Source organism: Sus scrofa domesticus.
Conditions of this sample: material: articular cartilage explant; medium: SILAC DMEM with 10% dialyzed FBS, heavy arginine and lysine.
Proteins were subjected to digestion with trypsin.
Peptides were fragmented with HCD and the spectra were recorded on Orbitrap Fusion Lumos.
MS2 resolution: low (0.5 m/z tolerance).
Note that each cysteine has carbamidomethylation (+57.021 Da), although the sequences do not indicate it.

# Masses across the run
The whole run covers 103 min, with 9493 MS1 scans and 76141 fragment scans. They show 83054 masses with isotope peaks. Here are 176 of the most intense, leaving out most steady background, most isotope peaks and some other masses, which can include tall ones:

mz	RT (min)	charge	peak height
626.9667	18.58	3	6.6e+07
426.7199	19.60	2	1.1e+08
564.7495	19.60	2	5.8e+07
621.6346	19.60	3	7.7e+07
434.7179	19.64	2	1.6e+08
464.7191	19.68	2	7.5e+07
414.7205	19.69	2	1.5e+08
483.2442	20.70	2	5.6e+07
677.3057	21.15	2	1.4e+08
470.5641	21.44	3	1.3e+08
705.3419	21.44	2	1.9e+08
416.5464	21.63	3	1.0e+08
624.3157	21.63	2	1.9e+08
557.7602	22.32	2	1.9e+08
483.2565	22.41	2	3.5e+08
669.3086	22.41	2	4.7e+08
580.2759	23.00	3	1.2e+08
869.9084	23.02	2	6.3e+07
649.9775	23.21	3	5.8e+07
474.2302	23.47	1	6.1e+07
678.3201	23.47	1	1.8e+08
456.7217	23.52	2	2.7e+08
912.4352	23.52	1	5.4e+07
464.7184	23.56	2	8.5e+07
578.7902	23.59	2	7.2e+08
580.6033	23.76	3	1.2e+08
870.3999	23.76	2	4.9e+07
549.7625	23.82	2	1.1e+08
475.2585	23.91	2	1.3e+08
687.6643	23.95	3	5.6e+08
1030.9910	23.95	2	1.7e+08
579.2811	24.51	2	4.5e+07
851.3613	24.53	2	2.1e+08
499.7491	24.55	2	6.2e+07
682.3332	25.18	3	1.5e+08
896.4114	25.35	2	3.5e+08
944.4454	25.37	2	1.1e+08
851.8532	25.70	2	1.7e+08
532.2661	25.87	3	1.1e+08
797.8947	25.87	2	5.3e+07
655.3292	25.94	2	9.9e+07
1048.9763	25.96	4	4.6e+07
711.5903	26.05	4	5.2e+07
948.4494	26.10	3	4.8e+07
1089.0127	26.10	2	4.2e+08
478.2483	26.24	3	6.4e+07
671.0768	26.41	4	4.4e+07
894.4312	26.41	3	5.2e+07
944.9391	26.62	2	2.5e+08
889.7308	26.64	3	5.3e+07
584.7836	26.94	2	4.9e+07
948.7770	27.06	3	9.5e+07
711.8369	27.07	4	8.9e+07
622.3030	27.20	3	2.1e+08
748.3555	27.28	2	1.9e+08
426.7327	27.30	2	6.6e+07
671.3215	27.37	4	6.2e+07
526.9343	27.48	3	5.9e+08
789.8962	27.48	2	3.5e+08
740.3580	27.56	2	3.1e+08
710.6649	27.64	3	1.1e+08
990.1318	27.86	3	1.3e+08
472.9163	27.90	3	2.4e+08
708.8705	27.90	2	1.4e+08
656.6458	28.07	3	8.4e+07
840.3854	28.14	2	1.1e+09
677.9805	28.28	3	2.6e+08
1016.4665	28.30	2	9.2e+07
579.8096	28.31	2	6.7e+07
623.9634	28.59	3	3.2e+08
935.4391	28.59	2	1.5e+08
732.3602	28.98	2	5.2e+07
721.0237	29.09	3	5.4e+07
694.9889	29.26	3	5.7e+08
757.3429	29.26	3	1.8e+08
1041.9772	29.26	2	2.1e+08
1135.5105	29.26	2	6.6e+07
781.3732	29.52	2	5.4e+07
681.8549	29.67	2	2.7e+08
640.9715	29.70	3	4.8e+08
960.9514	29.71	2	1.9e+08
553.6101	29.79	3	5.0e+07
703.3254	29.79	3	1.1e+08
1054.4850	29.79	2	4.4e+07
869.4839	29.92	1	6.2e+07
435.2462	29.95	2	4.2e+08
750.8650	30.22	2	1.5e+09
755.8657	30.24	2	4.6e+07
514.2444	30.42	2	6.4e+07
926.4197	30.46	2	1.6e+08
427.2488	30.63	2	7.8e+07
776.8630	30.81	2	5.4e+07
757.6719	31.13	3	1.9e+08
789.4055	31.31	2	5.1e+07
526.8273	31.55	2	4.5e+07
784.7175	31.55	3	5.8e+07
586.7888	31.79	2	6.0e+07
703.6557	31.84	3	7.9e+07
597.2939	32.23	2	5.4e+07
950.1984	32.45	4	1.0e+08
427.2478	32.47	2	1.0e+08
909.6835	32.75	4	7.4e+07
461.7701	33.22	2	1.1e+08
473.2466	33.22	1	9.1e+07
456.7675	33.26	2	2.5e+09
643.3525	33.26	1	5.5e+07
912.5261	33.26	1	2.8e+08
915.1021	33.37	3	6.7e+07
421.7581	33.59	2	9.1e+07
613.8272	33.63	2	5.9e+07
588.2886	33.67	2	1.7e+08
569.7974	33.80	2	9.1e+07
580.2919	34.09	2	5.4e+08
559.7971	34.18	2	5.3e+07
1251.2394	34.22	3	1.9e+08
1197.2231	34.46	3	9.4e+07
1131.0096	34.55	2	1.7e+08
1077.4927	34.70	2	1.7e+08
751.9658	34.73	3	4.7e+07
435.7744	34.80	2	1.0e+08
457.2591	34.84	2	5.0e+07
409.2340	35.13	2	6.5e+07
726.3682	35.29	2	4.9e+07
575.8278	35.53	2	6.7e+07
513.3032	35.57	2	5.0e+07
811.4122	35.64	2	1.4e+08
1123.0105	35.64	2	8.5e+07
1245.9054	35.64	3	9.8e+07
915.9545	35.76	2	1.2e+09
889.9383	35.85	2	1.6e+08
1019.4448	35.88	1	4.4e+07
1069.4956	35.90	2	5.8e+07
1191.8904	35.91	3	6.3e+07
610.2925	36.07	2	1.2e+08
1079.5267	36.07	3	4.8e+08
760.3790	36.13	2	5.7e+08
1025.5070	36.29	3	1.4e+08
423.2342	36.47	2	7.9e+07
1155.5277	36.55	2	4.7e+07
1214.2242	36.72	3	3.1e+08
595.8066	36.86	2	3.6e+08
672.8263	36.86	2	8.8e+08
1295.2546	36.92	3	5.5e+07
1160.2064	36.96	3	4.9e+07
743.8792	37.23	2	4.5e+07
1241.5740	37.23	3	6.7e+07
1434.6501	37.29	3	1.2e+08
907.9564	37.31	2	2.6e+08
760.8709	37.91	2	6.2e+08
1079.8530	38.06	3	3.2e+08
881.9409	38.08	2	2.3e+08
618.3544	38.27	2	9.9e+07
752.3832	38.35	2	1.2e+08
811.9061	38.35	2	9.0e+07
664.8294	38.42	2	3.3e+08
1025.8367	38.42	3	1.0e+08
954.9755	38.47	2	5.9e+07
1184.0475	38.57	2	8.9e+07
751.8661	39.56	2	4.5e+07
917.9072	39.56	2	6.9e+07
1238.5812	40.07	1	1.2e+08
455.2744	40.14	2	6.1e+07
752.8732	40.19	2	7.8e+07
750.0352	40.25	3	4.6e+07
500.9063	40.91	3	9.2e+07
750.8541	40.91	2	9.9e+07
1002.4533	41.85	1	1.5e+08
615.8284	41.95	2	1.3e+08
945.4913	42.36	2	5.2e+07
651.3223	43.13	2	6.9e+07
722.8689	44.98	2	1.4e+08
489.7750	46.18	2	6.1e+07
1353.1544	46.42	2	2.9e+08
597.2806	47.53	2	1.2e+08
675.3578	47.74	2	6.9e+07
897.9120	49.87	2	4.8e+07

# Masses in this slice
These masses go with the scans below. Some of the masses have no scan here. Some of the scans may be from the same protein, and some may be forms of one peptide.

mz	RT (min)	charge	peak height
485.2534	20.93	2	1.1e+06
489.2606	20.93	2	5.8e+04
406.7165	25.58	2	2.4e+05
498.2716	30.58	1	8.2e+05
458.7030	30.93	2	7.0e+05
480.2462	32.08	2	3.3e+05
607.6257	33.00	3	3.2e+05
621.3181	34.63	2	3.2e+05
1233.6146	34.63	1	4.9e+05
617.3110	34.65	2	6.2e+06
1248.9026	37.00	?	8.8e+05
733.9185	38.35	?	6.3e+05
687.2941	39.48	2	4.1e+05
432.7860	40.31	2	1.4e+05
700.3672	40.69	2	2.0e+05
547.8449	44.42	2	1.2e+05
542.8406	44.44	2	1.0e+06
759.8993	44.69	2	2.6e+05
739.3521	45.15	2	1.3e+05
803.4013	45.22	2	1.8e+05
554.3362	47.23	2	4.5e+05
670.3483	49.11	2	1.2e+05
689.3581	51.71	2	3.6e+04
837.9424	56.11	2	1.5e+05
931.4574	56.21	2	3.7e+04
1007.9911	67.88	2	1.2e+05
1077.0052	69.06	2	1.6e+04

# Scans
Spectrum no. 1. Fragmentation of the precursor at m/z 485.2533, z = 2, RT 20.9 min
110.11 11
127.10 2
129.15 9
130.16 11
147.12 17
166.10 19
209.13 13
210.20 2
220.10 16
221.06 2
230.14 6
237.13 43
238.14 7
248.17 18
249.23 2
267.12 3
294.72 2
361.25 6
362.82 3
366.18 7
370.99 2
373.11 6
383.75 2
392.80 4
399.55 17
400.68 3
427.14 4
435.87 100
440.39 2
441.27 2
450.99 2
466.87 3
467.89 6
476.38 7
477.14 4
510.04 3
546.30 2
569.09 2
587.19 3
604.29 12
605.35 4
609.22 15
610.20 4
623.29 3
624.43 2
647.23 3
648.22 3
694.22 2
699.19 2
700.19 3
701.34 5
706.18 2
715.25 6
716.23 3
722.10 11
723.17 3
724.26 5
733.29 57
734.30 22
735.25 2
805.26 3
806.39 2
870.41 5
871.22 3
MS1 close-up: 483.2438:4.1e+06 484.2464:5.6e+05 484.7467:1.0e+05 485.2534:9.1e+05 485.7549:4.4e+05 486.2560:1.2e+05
Fragment ions: 147.12 = y1 +K, 248.17 = y2 +T, 361.25 = y3 +I, 604.29 = y5 +NE, 733.29 = y6 +E, 870.41 = y7 +H, 435.87 = y7^2, 237.13 = b2 +VH, 366.18 = b3 +E, 609.22 = b5 +NE, 129.15 = y1-H2O, 130.16 = y1-NH3, 230.14 = y2-H2O, 220.10 = b2-NH3, 209.13 = a2, 110.11 = H immonium, 605.35 = y5+i, 610.20 = b5+i, 734.30 = y6+i, 871.22 = y7+i
What it could be: {"VHENEITK": "99%"}
Protein: Decorin (DCN, Q9XSD9)

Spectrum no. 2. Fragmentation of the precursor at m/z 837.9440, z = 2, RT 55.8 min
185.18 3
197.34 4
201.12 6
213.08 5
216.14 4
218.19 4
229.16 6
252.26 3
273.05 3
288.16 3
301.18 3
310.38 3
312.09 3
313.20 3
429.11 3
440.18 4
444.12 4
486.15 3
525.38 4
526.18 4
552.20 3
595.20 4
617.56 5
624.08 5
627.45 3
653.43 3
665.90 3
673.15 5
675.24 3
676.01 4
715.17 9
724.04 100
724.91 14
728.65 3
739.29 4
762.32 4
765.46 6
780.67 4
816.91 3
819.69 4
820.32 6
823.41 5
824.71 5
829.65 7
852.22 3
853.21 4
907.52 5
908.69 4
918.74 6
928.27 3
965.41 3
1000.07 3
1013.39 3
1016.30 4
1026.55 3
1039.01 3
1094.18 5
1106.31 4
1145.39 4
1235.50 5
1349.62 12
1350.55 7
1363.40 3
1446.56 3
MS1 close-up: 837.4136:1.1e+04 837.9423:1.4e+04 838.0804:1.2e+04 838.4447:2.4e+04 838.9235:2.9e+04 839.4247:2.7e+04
Fragment ions: 739.29 = y6, 965.41 = y8 +LL, 1349.62 = y12, 724.04 = y13^2 +P, 229.16 = b2 +DL, 823.41 = b8, 1235.50 = y11-NH3, 715.17 = y13-H2O^2, 201.12 = a2, 1350.55 = y12+i
What it could be: {"DLPPDTALLDLQNNK(+8)": "99%"}
Protein: Decorin (DCN, Q9XSD9)

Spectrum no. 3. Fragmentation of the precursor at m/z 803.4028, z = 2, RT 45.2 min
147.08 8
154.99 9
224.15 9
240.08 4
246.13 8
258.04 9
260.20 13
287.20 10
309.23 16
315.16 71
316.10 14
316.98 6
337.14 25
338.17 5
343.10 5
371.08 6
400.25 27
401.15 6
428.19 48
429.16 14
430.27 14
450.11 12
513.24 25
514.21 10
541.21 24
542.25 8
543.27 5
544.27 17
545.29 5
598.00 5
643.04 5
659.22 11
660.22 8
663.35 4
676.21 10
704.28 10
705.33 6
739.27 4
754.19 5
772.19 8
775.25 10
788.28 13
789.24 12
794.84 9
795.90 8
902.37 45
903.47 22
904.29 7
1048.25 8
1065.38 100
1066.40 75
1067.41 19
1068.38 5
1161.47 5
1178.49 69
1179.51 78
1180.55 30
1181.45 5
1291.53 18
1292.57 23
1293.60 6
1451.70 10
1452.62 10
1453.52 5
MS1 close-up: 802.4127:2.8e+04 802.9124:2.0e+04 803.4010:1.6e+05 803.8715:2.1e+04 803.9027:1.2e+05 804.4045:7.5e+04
Fragment ions: 147.08 = y1 +K, 260.20 = y2 +I, 430.27 = y4 +GI, 544.27 = y5 +N, 659.22 = y6 +D, 788.28 = y7 +E, 902.37 = y8 +N, 1065.38 = y9 +Y, 1178.49 = y10 +I, 1291.53 = y11 +I, 1451.70 = y12 +C, 775.25 = y13^2 +P, 154.99 = b2 +GP, 315.16 = b3 +C, 428.19 = b4 +I, 541.21 = b5 +I, 704.28 = b6 +Y, 1161.47 = y10-NH3, 287.20 = a3, 400.25 = a4, 513.24 = a5, 676.21 = a6, 429.16 = b4+i, 542.25 = b5+i, 545.29 = y5+i, 705.33 = b6+i, 903.47 = y8+i, 1066.40 = y9+i, 1452.62 = y12+i
What it could be: {"GPCIIYNEDNGIIK": "99%"}
Protein: Large ribosomal subunit protein uL4 (RPL4, A0A0B8RT95)

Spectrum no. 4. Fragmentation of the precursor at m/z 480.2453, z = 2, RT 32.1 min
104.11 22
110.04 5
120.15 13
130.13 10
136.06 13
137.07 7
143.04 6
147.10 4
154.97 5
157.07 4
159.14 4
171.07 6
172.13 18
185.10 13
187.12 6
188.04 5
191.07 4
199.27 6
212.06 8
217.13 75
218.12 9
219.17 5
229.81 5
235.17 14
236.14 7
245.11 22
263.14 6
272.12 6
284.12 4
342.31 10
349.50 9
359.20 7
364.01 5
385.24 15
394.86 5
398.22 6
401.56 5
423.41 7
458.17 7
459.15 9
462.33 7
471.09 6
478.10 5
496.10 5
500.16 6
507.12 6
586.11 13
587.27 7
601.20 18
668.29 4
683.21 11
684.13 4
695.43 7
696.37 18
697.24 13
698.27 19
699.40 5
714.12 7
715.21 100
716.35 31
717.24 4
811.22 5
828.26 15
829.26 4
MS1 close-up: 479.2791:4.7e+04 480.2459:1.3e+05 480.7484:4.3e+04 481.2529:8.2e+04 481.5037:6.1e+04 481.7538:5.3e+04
Fragment ions: 185.10 = y1 +R(+10), 272.12 = y2 +S, 385.24 = y3 +L, 500.16 = y4 +D, 601.20 = y5 +T, 715.21 = y6 +N, 828.26 = y7 +L, 245.11 = b2 +ML, 359.20 = b3 +N, 698.27 = y6-NH3, 217.13 = a2, 699.40 = y6-NH3+i, 716.35 = y6+i, 829.26 = y7+i
What it could be: {"MLNTDLSR(+10)": "99%"}
Protein: Large ribosomal subunit protein uL4 (RPL4, A0A0B8RT95)

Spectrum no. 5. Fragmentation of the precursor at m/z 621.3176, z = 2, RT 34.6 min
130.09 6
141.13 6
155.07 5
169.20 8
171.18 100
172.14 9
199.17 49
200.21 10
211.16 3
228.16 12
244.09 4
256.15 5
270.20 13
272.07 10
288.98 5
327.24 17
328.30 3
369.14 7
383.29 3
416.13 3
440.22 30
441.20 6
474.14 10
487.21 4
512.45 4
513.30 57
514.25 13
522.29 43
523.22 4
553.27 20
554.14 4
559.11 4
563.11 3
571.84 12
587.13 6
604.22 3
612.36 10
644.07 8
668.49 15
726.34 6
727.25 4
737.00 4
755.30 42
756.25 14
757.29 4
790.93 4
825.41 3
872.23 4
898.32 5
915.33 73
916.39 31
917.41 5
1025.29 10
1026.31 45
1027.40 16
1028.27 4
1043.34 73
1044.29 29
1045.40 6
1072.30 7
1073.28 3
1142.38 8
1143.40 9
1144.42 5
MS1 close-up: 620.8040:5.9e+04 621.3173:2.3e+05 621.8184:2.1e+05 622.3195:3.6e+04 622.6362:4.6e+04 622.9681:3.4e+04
Fragment ions: 155.07 = y1 +K(+8), 270.20 = y2 +D, 383.29 = y3 +L, 440.22 = y4 +G, 553.27 = y5 +L, 668.49 = y6 +D, 755.30 = y7 +S, 915.33 = y8 +C, 1043.34 = y9 +Q, 522.29 = y9^2, 1142.38 = y10 +V, 571.84 = y10^2, 199.17 = b2 +VV, 327.24 = b3 +Q, 487.21 = b4 +C, 898.32 = y8-NH3, 171.18 = a2, 612.36 = parent-H2O^2, 441.20 = y4+i, 554.14 = y5+i, 756.25 = y7+i, 916.39 = y8+i, 1044.29 = y9+i
What it could be: {"VVQCSDLGLDK(+8)": "99%"}
Protein: Decorin (DCN, Q9XSD9)

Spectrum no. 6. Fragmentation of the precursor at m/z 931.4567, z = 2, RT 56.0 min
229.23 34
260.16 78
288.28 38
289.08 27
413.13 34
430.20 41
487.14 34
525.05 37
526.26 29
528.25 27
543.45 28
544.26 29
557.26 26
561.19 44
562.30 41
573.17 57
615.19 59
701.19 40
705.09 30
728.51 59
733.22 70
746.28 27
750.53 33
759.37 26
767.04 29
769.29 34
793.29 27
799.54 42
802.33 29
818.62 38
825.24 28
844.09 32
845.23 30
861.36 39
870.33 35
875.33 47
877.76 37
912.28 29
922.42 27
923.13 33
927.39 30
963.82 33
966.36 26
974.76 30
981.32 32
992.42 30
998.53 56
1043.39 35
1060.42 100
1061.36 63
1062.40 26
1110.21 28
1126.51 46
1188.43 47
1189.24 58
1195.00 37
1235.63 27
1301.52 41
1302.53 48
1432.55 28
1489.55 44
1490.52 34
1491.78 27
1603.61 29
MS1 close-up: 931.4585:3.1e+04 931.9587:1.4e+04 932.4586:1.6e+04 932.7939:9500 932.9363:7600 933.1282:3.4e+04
Fragment ions: 288.28 = y2 +LR, 573.17 = y5 +GLD, 733.22 = y6 +C, 861.36 = y7 +Q, 1060.42 = y9 +QA, 1188.43 = y10 +Q, 1301.52 = y11 +L, 1432.55 = y12 +M, 1489.55 = y13 +G, 260.16 = b2 +MQ, 430.20 = b4 +LG, 561.19 = b5 +M, 802.33 = b7 +LQ, 413.13 = b4-NH3, 544.26 = b5-NH3, 912.28 = b8-H2O, 922.42 = parent-H2O^2, 1061.36 = y9+i, 1490.52 = y13+i
What it could be: {"MQLGMLQQAQCGLDLR": "99%"}
Protein: Sushi repeat-containing protein SRPX isoform 1 (A0A480EGI8)

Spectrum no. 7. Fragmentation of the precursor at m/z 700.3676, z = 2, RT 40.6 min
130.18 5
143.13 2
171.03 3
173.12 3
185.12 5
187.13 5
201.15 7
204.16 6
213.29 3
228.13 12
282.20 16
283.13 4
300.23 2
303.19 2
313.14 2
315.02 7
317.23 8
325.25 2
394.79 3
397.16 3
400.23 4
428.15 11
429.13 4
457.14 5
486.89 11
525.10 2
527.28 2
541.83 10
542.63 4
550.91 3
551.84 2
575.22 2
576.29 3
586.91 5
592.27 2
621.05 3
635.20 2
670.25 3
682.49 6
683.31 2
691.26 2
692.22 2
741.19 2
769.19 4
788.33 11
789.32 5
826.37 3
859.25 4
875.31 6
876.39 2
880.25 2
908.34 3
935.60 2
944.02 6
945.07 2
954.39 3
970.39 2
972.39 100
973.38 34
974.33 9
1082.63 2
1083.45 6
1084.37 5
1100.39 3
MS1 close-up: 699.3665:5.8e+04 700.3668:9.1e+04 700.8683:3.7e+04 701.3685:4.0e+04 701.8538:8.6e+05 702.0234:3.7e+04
Fragment ions: 204.16 = y2 +GK, 303.19 = y3 +V, 576.29 = y5 +CI, 788.33 = y7 +PD, 394.79 = y7^2, 875.31 = y8 +S, 972.39 = y9 +P, 486.89 = y9^2, 1100.39 = y10 +Q, 201.15 = b2 +LS, 300.23 = b3 +V, 428.15 = b4 +Q, 187.13 = y2-NH3, 954.39 = y9-H2O, 1083.45 = y10-NH3, 541.83 = y10-H2O^2, 282.20 = b3-H2O, 173.12 = a2, 400.23 = a4, 429.13 = b4+i, 789.32 = y7+i, 876.39 = y8+i, 973.38 = y9+i, 1084.37 = y10-NH3+i
What it could be: {"LSVQPSPDCIVGK": "99%"}
Protein: Coagulation factor XIII A chain (F13A1, A0A8D0SF31)

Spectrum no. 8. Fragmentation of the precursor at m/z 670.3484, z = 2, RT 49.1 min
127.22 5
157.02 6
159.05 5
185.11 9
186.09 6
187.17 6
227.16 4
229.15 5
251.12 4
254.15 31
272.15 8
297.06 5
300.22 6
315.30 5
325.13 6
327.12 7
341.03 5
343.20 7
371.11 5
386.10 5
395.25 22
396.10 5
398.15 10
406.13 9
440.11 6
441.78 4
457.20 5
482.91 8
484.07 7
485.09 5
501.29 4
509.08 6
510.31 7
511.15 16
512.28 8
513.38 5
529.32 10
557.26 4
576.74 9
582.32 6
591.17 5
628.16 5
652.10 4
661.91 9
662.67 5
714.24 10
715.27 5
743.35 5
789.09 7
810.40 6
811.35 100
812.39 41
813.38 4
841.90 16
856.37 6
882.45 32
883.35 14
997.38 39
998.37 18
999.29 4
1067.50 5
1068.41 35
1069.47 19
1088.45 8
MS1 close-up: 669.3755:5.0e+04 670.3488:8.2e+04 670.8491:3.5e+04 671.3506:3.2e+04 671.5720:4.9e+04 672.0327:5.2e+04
Fragment ions: 185.11 = y1 +R(+10), 395.25 = y3 +PL, 510.31 = y4 +D, 714.24 = y6 +GF, 811.35 = y7 +P, 406.13 = y7^2, 882.45 = y8 +A, 441.78 = y8^2, 997.38 = y9 +D, 1068.41 = y10 +A, 159.05 = b2 +GT, 272.15 = b3 +I, 343.20 = b4 +A, 529.32 = b6 +DA, 254.15 = b3-H2O, 325.13 = b4-H2O, 440.11 = b5-H2O, 511.15 = b6-H2O, 501.29 = a6, 396.10 = y3+i, 715.27 = y6+i, 812.39 = y7+i, 883.35 = y8+i, 998.37 = y9+i, 1069.47 = y10+i
What it could be: {"GTIADAPGFDPLR(+10)": "99%"}
Protein: Annexin (A0A480XZU6)

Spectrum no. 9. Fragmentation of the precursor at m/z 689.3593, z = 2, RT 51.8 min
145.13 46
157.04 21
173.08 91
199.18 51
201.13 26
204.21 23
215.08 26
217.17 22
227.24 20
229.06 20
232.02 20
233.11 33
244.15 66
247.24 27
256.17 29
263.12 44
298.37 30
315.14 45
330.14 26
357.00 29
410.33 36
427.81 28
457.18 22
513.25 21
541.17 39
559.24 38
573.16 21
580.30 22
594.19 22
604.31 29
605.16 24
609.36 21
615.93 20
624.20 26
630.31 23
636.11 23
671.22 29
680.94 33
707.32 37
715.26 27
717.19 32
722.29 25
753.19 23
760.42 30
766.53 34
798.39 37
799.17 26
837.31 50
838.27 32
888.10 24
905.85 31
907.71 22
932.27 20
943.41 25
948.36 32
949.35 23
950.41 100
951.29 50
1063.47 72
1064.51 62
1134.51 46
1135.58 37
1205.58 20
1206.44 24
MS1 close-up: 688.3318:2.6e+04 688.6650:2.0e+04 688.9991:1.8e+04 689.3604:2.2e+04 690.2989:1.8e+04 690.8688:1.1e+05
Fragment ions: 594.19 = y4, 722.29 = y5 +Q, 837.31 = y6 +D, 950.41 = y7 +L, 1063.47 = y8 +L, 1134.51 = y9 +A, 1205.58 = y10 +A, 173.08 = b2 +TA, 244.15 = b3 +A, 315.14 = b4 +A, 541.17 = b6 +LL, 1206.44 = b11-NH3, 145.13 = a2, 513.25 = a6, 838.27 = y6+i, 951.29 = y7+i, 1135.58 = y9+i
What it could be: {"TAAALLDQFYEK(+8)": "99%"}
Protein: Sushi repeat-containing protein SRPX isoform 1 (A0A480EGI8)

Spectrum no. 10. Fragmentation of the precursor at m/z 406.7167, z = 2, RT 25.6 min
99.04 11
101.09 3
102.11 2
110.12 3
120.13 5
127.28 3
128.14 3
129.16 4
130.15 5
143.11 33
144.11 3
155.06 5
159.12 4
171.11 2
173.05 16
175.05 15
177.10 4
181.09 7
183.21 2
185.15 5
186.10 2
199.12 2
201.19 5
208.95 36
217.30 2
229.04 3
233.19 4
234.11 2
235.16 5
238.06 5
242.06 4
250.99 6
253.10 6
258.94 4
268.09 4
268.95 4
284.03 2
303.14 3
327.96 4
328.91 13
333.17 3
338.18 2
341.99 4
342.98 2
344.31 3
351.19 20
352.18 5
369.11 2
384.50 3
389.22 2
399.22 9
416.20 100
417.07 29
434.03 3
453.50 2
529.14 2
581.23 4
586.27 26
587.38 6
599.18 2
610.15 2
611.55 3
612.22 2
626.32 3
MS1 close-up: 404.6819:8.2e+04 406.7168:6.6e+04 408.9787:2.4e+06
Fragment ions: no ion series assigned
What it could be: unassigned

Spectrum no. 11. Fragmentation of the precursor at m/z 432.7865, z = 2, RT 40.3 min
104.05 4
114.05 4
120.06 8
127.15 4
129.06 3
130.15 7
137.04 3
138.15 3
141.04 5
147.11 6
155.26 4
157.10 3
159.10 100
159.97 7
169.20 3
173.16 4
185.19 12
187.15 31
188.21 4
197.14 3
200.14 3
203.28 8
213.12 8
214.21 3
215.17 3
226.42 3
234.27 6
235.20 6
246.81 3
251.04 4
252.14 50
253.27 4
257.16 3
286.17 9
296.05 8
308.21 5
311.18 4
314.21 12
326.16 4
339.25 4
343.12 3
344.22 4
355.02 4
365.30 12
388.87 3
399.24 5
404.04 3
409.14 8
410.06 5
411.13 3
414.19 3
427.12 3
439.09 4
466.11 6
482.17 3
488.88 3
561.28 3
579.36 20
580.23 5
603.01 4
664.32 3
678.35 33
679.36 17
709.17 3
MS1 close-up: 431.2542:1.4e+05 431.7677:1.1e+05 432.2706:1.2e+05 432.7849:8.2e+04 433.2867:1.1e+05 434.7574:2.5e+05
Fragment ions: 252.14 = y2 +PK(+8), 365.30 = y3 +I, 579.36 = y5 +LT, 678.35 = y6 +V, 187.15 = b2 +SV, 286.17 = b3 +V, 399.24 = b4 +L, 137.04 = y1-H2O, 169.20 = b2-H2O, 482.17 = b5-H2O, 159.10 = a2, 580.23 = y5+i, 679.36 = y6+i
What it could be: {"SVVLTIPK(+8)": "99%"}
Protein: Coagulation factor XIII A chain (F13A1, A0A8D0SF31)

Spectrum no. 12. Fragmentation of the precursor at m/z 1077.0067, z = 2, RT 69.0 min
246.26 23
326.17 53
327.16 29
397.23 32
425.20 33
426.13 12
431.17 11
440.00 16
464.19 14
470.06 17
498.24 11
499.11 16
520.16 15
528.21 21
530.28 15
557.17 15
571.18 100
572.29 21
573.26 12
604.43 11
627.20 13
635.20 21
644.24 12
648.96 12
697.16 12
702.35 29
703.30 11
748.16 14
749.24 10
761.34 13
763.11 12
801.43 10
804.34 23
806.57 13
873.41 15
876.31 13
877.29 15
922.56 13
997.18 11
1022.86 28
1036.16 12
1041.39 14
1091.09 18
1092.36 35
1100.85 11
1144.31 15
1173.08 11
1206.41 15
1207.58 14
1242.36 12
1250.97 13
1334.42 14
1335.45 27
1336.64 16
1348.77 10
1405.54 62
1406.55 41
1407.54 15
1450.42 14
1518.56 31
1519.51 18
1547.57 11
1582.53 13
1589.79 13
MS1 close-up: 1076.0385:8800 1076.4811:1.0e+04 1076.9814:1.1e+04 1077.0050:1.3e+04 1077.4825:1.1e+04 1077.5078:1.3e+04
Fragment ions: 520.16 = y4, 763.11 = y6 +NE, 876.31 = y7 +L, 1092.36 = y9 +DT, 1334.42 = y11 +EL, 1405.54 = y12 +A, 1518.56 = y13 +I, 1589.79 = y14 +A, 635.20 = b6, 748.16 = b7 +I, 1406.55 = y12+i, 1519.51 = y13+i
What it could be: {"TAFDEAIAELDTLNEDSYK(+8)": "99%"}
Protein: 14-3-3 protein theta (YWHAQ, A0A4X1UGF0)

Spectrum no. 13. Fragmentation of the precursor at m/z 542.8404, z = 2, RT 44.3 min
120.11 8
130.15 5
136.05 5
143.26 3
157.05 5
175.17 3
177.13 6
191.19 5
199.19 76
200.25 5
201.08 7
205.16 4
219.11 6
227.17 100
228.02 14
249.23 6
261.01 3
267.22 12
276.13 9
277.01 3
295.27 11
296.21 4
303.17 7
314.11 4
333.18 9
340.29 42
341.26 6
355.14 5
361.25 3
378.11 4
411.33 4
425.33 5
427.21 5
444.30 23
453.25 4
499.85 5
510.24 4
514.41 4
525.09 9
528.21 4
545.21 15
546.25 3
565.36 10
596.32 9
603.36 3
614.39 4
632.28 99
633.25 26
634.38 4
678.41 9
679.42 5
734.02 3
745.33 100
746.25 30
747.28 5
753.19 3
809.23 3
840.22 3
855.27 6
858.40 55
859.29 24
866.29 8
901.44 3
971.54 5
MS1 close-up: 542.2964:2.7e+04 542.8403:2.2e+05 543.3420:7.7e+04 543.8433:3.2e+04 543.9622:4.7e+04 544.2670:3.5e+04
Fragment ions: 175.17 = y1 +R, 444.30 = y4 +PTA, 545.21 = y5 +T, 632.28 = y6 +S, 745.33 = y7 +L, 858.40 = y8 +I, 971.54 = y9 +L, 227.17 = b2 +LL, 340.29 = b3 +I, 453.25 = b4 +L, 157.05 = y1-H2O, 427.21 = y4-NH3, 528.21 = y5-NH3, 199.19 = a2, 425.33 = a4, 546.25 = y5+i, 633.25 = y6+i, 746.25 = y7+i, 859.29 = y8+i
What it could be: {"LLILSTPTAR": "99%"}
Protein: Sushi repeat-containing protein SRPX isoform 1 (A0A480EGI8)

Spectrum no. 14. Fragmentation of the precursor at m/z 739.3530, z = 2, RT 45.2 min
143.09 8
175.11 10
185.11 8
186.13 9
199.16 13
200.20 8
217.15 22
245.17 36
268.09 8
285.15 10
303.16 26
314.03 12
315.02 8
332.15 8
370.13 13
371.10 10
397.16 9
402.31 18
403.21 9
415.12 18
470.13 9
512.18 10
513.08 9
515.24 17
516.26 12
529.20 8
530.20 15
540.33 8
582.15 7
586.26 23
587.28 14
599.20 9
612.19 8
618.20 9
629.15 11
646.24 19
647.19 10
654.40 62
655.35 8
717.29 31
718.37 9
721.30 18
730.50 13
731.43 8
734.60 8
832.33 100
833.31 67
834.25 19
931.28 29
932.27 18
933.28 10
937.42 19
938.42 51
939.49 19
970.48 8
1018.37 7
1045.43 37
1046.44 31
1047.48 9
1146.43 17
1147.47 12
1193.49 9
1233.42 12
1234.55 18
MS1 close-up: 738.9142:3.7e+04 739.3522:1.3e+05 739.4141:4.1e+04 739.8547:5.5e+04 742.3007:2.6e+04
Fragment ions: 175.11 = y1 +R, 303.16 = y2 +Q, 402.31 = y3 +V, 515.24 = y4 +L, 586.26 = y5 +A, 717.29 = y6 +M, 832.33 = y7 +D, 931.28 = y8 +V, 1045.43 = y9 +N, 1146.43 = y10 +T, 1233.42 = y11 +S, 245.17 = b2 +DE, 332.15 = b3 +S, 646.24 = b6 +TNV, 285.15 = y2-H2O, 314.03 = b3-H2O, 415.12 = b4-H2O, 529.20 = b5-H2O, 530.20 = b5-NH3, 629.15 = b6-NH3, 730.50 = parent-H2O^2, 647.19 = b6+i, 718.37 = y6+i, 833.31 = y7+i, 932.27 = y8+i, 1046.44 = y9+i, 1147.47 = y10+i
What it could be: {"DESTNVDMALVQR": "99%"}
Protein: Annexin (A0A480XZU6)

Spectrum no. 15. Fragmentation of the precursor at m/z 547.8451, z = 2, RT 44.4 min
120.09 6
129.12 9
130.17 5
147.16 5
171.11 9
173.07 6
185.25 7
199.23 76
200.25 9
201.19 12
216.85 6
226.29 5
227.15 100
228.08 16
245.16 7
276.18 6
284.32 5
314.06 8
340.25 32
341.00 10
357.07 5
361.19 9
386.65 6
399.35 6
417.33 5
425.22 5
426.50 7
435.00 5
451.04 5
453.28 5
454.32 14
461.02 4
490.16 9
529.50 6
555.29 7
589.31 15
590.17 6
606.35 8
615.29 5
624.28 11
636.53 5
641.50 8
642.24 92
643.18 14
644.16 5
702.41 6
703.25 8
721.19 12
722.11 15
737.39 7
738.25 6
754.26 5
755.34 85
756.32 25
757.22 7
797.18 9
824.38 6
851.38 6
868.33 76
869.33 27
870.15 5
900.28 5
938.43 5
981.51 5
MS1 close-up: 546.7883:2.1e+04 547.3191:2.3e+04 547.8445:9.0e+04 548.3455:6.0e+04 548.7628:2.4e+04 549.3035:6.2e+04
Relative to scan 13, this peptide measures about 10.01 Da heavier. The peaks in common include scan 13's b2, b3 and b4. Moved by the same mass: scan 13's y4 to 454.32, y5 to 555.29, y6 to 642.24, y7 to 755.34, y8 to 868.33.
Fragment ions: 357.07 = y3 +TAR(+10), 454.32 = y4 +P, 555.29 = y5 +T, 642.24 = y6 +S, 755.34 = y7 +L, 868.33 = y8 +I, 981.51 = y9 +L, 227.15 = b2 +LL, 340.25 = b3 +I, 453.28 = b4 +L, 641.50 = b6 +ST, 624.28 = y6-H2O, 737.39 = y7-H2O, 851.38 = y8-NH3, 199.23 = a2, 425.22 = a4, 643.18 = y6+i, 756.32 = y7+i, 869.33 = y8+i
What it could be: {"LLILSTPTAR(+10)": "99%"}
Protein: Sushi repeat-containing protein SRPX isoform 1 (A0A480EGI8)

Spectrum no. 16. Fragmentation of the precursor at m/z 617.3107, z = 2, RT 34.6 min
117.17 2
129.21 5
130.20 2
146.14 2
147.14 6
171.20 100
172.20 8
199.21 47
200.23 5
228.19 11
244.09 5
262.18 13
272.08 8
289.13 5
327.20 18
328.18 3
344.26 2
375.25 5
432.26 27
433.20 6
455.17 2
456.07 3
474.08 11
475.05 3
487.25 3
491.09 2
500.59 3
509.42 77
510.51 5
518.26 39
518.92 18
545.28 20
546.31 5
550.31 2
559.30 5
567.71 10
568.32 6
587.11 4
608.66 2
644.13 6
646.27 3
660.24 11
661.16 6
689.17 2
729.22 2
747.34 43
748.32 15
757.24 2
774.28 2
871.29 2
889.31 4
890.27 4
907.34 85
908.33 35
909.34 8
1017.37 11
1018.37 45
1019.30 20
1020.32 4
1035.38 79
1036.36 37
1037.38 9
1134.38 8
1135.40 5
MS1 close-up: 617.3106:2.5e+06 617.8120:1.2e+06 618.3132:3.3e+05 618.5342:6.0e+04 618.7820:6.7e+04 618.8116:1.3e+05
Compared with scan 5, this peptide measures about 8.01 Da lighter. Recurring here: that scan's b2, b3 and b4. Shifted by that mass: scan 5's y1 to 147.14, y2 to 262.18, y3 to 375.25, y4 to 432.26, y5 to 545.28.
Fragment ions: 147.14 = y1 +K, 262.18 = y2 +D, 375.25 = y3 +L, 432.26 = y4 +G, 545.28 = y5 +L, 660.24 = y6 +D, 747.34 = y7 +S, 907.34 = y8 +C, 1035.38 = y9 +Q, 518.26 = y9^2, 1134.38 = y10 +V, 567.71 = y10^2, 199.21 = b2 +VV, 327.20 = b3 +Q, 487.25 = b4 +C, 689.17 = b6 +SD, 244.09 = y2-H2O, 729.22 = y7-H2O, 889.31 = y8-H2O, 1017.37 = y9-H2O, 1018.37 = y9-NH3, 509.42 = y9-H2O^2, 171.20 = a2, 433.20 = y4+i, 748.32 = y7+i, 908.33 = y8+i, 1019.30 = y9-NH3+i, 1036.36 = y9+i, 1135.40 = y10+i
What it could be: {"VVQCSDLGLDK": "99%"}
Protein: Decorin (DCN, Q9XSD9)

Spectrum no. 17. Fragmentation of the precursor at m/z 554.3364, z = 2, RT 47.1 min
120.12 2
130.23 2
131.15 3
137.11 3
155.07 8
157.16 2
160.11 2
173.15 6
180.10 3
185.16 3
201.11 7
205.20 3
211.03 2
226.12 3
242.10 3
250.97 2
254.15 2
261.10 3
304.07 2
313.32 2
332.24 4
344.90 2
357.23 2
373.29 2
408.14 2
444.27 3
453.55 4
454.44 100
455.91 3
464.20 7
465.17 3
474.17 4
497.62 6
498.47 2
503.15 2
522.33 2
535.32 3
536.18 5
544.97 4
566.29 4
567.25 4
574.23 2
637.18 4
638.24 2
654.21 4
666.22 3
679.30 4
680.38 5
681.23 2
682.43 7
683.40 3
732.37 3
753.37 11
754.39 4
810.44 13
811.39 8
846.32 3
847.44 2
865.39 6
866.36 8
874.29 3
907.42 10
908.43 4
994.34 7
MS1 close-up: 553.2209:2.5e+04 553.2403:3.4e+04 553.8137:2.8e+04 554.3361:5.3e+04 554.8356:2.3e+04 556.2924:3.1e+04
Fragment ions: 155.07 = y1 +K(+8), 254.15 = y2 +V, 464.20 = y4 +PL, 535.32 = y5 +A, 682.43 = y6 +F, 753.37 = y7 +A, 810.44 = y8 +G, 907.42 = y9 +P, 454.44 = y9^2, 201.11 = b2 +IS, 137.11 = y1-H2O, 408.14 = b5-H2O, 173.15 = a2, 120.12 = F immonium, 465.17 = y4+i, 683.40 = y6+i, 754.39 = y7+i, 811.39 = y8+i, 908.43 = y9+i
What it could be: {"ISPGAFAPLVK(+8)": "99%"}
Protein: Decorin (DCN, Q9XSD9)

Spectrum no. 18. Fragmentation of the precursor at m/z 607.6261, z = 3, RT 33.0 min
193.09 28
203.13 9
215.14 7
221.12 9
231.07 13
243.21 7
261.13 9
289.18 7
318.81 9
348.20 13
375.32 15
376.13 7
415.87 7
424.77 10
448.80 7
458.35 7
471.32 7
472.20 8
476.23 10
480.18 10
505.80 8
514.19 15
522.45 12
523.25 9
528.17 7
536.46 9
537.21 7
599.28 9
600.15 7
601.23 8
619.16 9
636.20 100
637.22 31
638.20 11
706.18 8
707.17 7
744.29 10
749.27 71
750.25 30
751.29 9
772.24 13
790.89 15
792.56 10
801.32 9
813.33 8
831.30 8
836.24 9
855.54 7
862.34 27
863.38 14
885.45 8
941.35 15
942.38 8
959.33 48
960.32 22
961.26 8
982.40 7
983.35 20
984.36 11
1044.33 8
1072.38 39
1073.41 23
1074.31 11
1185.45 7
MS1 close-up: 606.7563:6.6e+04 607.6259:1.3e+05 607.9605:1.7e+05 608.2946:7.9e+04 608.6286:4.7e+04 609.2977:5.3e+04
Fragment ions: 261.13 = y2 +NK, 348.20 = y3 +S, 476.23 = y4 +Q, 636.20 = y5 +C, 318.81 = y5^2, 749.27 = y6 +I, 375.32 = y6^2, 862.34 = y7 +L, 801.32 = y14^2, 221.12 = b2 +GY, 744.29 = b7, 831.30 = b8 +S, 959.33 = b9 +Q, 480.18 = b9^2, 1072.38 = b10 +L, 1185.45 = b11 +I, 619.16 = y5-NH3, 813.33 = b8-H2O, 941.35 = b9-H2O, 471.32 = b9-H2O^2, 193.09 = a2, 772.24 = b14-NH3^2 or b14-H2O^2, 637.22 = y5+i, 750.25 = y6+i, 863.38 = y7+i, 942.38 = b9-H2O+i, 960.32 = b9+i, 1073.41 = b10+i
What it could be: {"GYELHGSSQLICQSNK": "99%"}
Protein: Sushi repeat-containing protein SRPX isoform 1 (A0A480EGI8)

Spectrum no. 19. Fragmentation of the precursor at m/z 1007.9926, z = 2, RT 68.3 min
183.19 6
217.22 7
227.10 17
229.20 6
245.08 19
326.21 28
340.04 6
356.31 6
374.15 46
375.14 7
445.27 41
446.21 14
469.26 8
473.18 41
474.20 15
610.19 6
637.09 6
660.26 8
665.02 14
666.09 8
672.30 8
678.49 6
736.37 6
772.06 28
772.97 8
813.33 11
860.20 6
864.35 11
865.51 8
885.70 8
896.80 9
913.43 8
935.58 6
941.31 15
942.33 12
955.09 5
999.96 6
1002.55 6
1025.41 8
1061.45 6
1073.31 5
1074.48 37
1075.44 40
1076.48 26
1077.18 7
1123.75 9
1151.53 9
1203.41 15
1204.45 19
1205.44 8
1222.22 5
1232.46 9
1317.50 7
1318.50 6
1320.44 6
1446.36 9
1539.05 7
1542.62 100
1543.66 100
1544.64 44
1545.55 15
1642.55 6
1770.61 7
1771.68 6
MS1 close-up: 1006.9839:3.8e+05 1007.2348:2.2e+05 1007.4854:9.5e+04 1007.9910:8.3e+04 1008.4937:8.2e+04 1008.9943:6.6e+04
Fragment ions: 864.35 = y7, 1074.48 = y9 +PL, 1203.41 = y10 +E, 1542.62 = y13 +PEL, 772.06 = y13^2, 245.08 = b2 +FP, 374.15 = b3 +E, 473.18 = b4 +V, 941.31 = b8, 1151.53 = b10 +PL, 227.10 = b2-H2O, 217.22 = a2, 445.27 = a4, 913.43 = a8, 375.14 = b3+i, 474.20 = b4+i, 942.33 = b8+i, 1543.66 = y13+i
What it could be: {"FPEVPELEPLGPMCPFR": "90%"}
Protein: Decorin (DCN, Q9XSD9)

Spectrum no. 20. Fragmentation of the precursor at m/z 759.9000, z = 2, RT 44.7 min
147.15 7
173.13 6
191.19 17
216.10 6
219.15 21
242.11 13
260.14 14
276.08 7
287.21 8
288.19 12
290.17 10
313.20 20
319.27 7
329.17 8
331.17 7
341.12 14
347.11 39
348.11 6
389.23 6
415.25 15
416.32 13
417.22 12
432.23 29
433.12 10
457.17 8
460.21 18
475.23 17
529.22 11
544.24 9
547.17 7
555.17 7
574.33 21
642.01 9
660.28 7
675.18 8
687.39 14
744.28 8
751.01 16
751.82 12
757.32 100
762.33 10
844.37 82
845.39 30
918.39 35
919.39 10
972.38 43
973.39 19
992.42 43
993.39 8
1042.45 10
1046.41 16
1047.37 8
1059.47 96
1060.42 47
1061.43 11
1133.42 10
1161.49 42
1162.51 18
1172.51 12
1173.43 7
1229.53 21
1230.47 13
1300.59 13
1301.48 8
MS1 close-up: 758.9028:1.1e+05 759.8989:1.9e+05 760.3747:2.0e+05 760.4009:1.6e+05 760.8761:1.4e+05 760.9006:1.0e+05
Fragment ions: 288.19 = y2 +LR, 417.22 = y3 +E, 660.28 = y6 +GSV, 757.32 = y7 +P, 844.37 = y8 +S, 972.38 = y9 +Q, 1059.47 = y10 +S, 1172.51 = y11 +L, 1229.53 = y12 +G, 1300.59 = y13 +A, 219.15 = b2 +AF, 290.17 = b3 +A, 347.11 = b4 +G, 460.21 = b5 +L, 547.17 = b6 +S, 675.18 = b7 +Q, 762.33 = b8 +S, 1042.45 = y10-NH3, 329.17 = b4-H2O, 529.22 = b6-H2O, 744.28 = b8-H2O, 191.19 = a2, 432.23 = a5, 751.01 = parent-H2O^2, 845.39 = y8+i, 973.39 = y9+i, 1060.42 = y10+i, 1173.43 = y11+i, 1230.47 = y12+i, 1301.48 = y13+i
What it could be: {"AFAGLSQSPGSVELR": "99%"}
Protein: Thrombospondin-4 (THBS4, A0A8D1EN72)

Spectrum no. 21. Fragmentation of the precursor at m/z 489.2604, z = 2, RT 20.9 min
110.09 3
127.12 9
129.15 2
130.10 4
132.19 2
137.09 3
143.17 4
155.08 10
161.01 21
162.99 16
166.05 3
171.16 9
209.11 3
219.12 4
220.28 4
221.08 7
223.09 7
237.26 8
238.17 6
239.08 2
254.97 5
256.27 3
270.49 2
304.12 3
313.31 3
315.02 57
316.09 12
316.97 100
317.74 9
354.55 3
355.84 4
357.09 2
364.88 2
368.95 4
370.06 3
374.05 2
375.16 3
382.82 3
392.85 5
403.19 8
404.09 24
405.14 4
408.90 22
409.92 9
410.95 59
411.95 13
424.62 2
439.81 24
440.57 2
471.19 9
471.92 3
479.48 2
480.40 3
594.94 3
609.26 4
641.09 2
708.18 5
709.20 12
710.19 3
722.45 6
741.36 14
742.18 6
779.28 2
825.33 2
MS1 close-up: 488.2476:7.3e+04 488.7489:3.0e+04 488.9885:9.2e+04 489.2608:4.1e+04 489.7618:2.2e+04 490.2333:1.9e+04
Compared with scan 1, the neutral mass is about 8.01 Da heavier. The peaks in common include scan 1's b2 and b5. Shifted by that mass, divided by the ion's charge: scan 1's y1 to 155.08, y2 to 256.27, y6 to 741.36, y7^2 to 439.81.
Fragment ions: 155.08 = y1 +K(+8), 256.27 = y2 +T, 741.36 = y6, 439.81 = y7^2 +H, 237.26 = b2 +VH, 609.26 = b5 +ENE, 722.45 = b6 +I, 219.12 = b2-H2O, 209.11 = a2, 110.09 = H immonium, 742.18 = y6+i
What it could be: {"VHENEITK(+8)": "99%"}
Protein: Decorin (DCN, Q9XSD9)

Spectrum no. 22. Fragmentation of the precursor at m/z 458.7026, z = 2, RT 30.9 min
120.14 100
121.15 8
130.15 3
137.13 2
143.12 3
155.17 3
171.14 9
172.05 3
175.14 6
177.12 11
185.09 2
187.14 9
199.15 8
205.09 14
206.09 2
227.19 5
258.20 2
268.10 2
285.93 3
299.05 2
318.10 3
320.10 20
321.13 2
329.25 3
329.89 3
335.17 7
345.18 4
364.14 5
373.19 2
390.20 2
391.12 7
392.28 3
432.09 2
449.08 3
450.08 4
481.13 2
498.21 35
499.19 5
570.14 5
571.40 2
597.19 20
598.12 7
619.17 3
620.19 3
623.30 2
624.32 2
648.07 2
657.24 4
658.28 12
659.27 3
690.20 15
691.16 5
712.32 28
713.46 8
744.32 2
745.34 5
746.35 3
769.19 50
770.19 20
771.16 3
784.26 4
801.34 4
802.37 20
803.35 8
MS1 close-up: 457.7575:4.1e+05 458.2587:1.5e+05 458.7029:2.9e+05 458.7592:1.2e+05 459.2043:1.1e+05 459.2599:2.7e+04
Fragment ions: 175.14 = y1 +R, 335.17 = y2 +C, 498.21 = y3 +Y, 597.19 = y4 +V, 712.32 = y5 +D, 769.19 = y6 +G, 205.09 = b2 +FG, 320.10 = b3 +D, 318.10 = y2-NH3, 187.14 = b2-H2O, 177.12 = a2, 499.19 = y3+i, 598.12 = y4+i, 713.46 = y5+i, 770.19 = y6+i
What it could be: {"FGDVYCR": "99%"}
Protein: Sushi repeat-containing protein SRPX isoform 1 (A0A480EGI8)

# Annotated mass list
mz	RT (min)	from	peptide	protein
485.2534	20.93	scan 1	VHENEITK	DCN
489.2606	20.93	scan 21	VHENEITK(+8)	DCN
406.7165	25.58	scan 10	unlabelled	-
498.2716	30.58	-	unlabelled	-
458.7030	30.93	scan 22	FGDVYCR	Sushi repeat-containing protein SRPX isoform 1 (A0A480EGI8)
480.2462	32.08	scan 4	MLNTDLSR(+10)	RPL4
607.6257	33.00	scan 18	GYELHGSSQLICQSNK	Sushi repeat-containing protein SRPX isoform 1 (A0A480EGI8)
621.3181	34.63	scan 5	VVQCSDLGLDK(+8)	DCN
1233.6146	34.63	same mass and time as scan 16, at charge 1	VVQCSDLGLDK	DCN
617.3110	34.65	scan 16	VVQCSDLGLDK	DCN
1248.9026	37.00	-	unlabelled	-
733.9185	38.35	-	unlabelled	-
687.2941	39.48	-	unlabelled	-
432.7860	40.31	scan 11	SVVLTIPK(+8)	F13A1
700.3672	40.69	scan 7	LSVQPSPDCIVGK	F13A1
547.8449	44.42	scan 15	LLILSTPTAR(+10)	Sushi repeat-containing protein SRPX isoform 1 (A0A480EGI8)
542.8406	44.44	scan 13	LLILSTPTAR	Sushi repeat-containing protein SRPX isoform 1 (A0A480EGI8)
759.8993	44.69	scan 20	AFAGLSQSPGSVELR	THBS4
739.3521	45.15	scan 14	DESTNVDMALVQR	Annexin (A0A480XZU6)
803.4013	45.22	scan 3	GPCIIYNEDNGIIK	RPL4
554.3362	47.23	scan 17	ISPGAFAPLVK(+8)	DCN
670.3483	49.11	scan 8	GTIADAPGFDPLR(+10)	Annexin (A0A480XZU6)
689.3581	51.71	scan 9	TAAALLDQFYEK(+8)	Sushi repeat-containing protein SRPX isoform 1 (A0A480EGI8)
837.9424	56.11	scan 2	DLPPDTALLDLQNNK(+8)	DCN
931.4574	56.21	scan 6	MQLGMLQQAQCGLDLR	Sushi repeat-containing protein SRPX isoform 1 (A0A480EGI8)
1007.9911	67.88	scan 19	FPEVPELEPLGPMCPFR	DCN
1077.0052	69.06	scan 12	TAFDEAIAELDTLNEDSYK(+8)	YWHAQ

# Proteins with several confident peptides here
- Scans 1, 2, 5, 16, 17, 19 and 21: 5 peptides of Decorin (DCN, Q9XSD9). These scans cover residues 42-58, 65-75, 79-93, 121-131 and 158-165 of its 360 residues.
- Scans 3 and 4: 2 peptides of Large ribosomal subunit protein uL4 (RPL4, A0A0B8RT95). These scans cover residues 206-219 and 284-291 of its 427 residues.
- Scans 6, 9, 13, 15, 18 and 22: 5 peptides of Sushi repeat-containing protein SRPX isoform 1 (A0A480EGI8). These scans cover residues 158-164, 186-201, 422-433, 436-445 and 451-466 of its 558 residues.
- Scans 7 and 11: 2 peptides of Coagulation factor XIII A chain (F13A1, A0A8D0SF31). These scans cover residues 148-160 and 628-635 of its 774 residues.
- Scans 8 and 14: 2 peptides of Annexin (A0A480XZU6). These scans cover residues 271-283 and 426-438 of its 584 residues.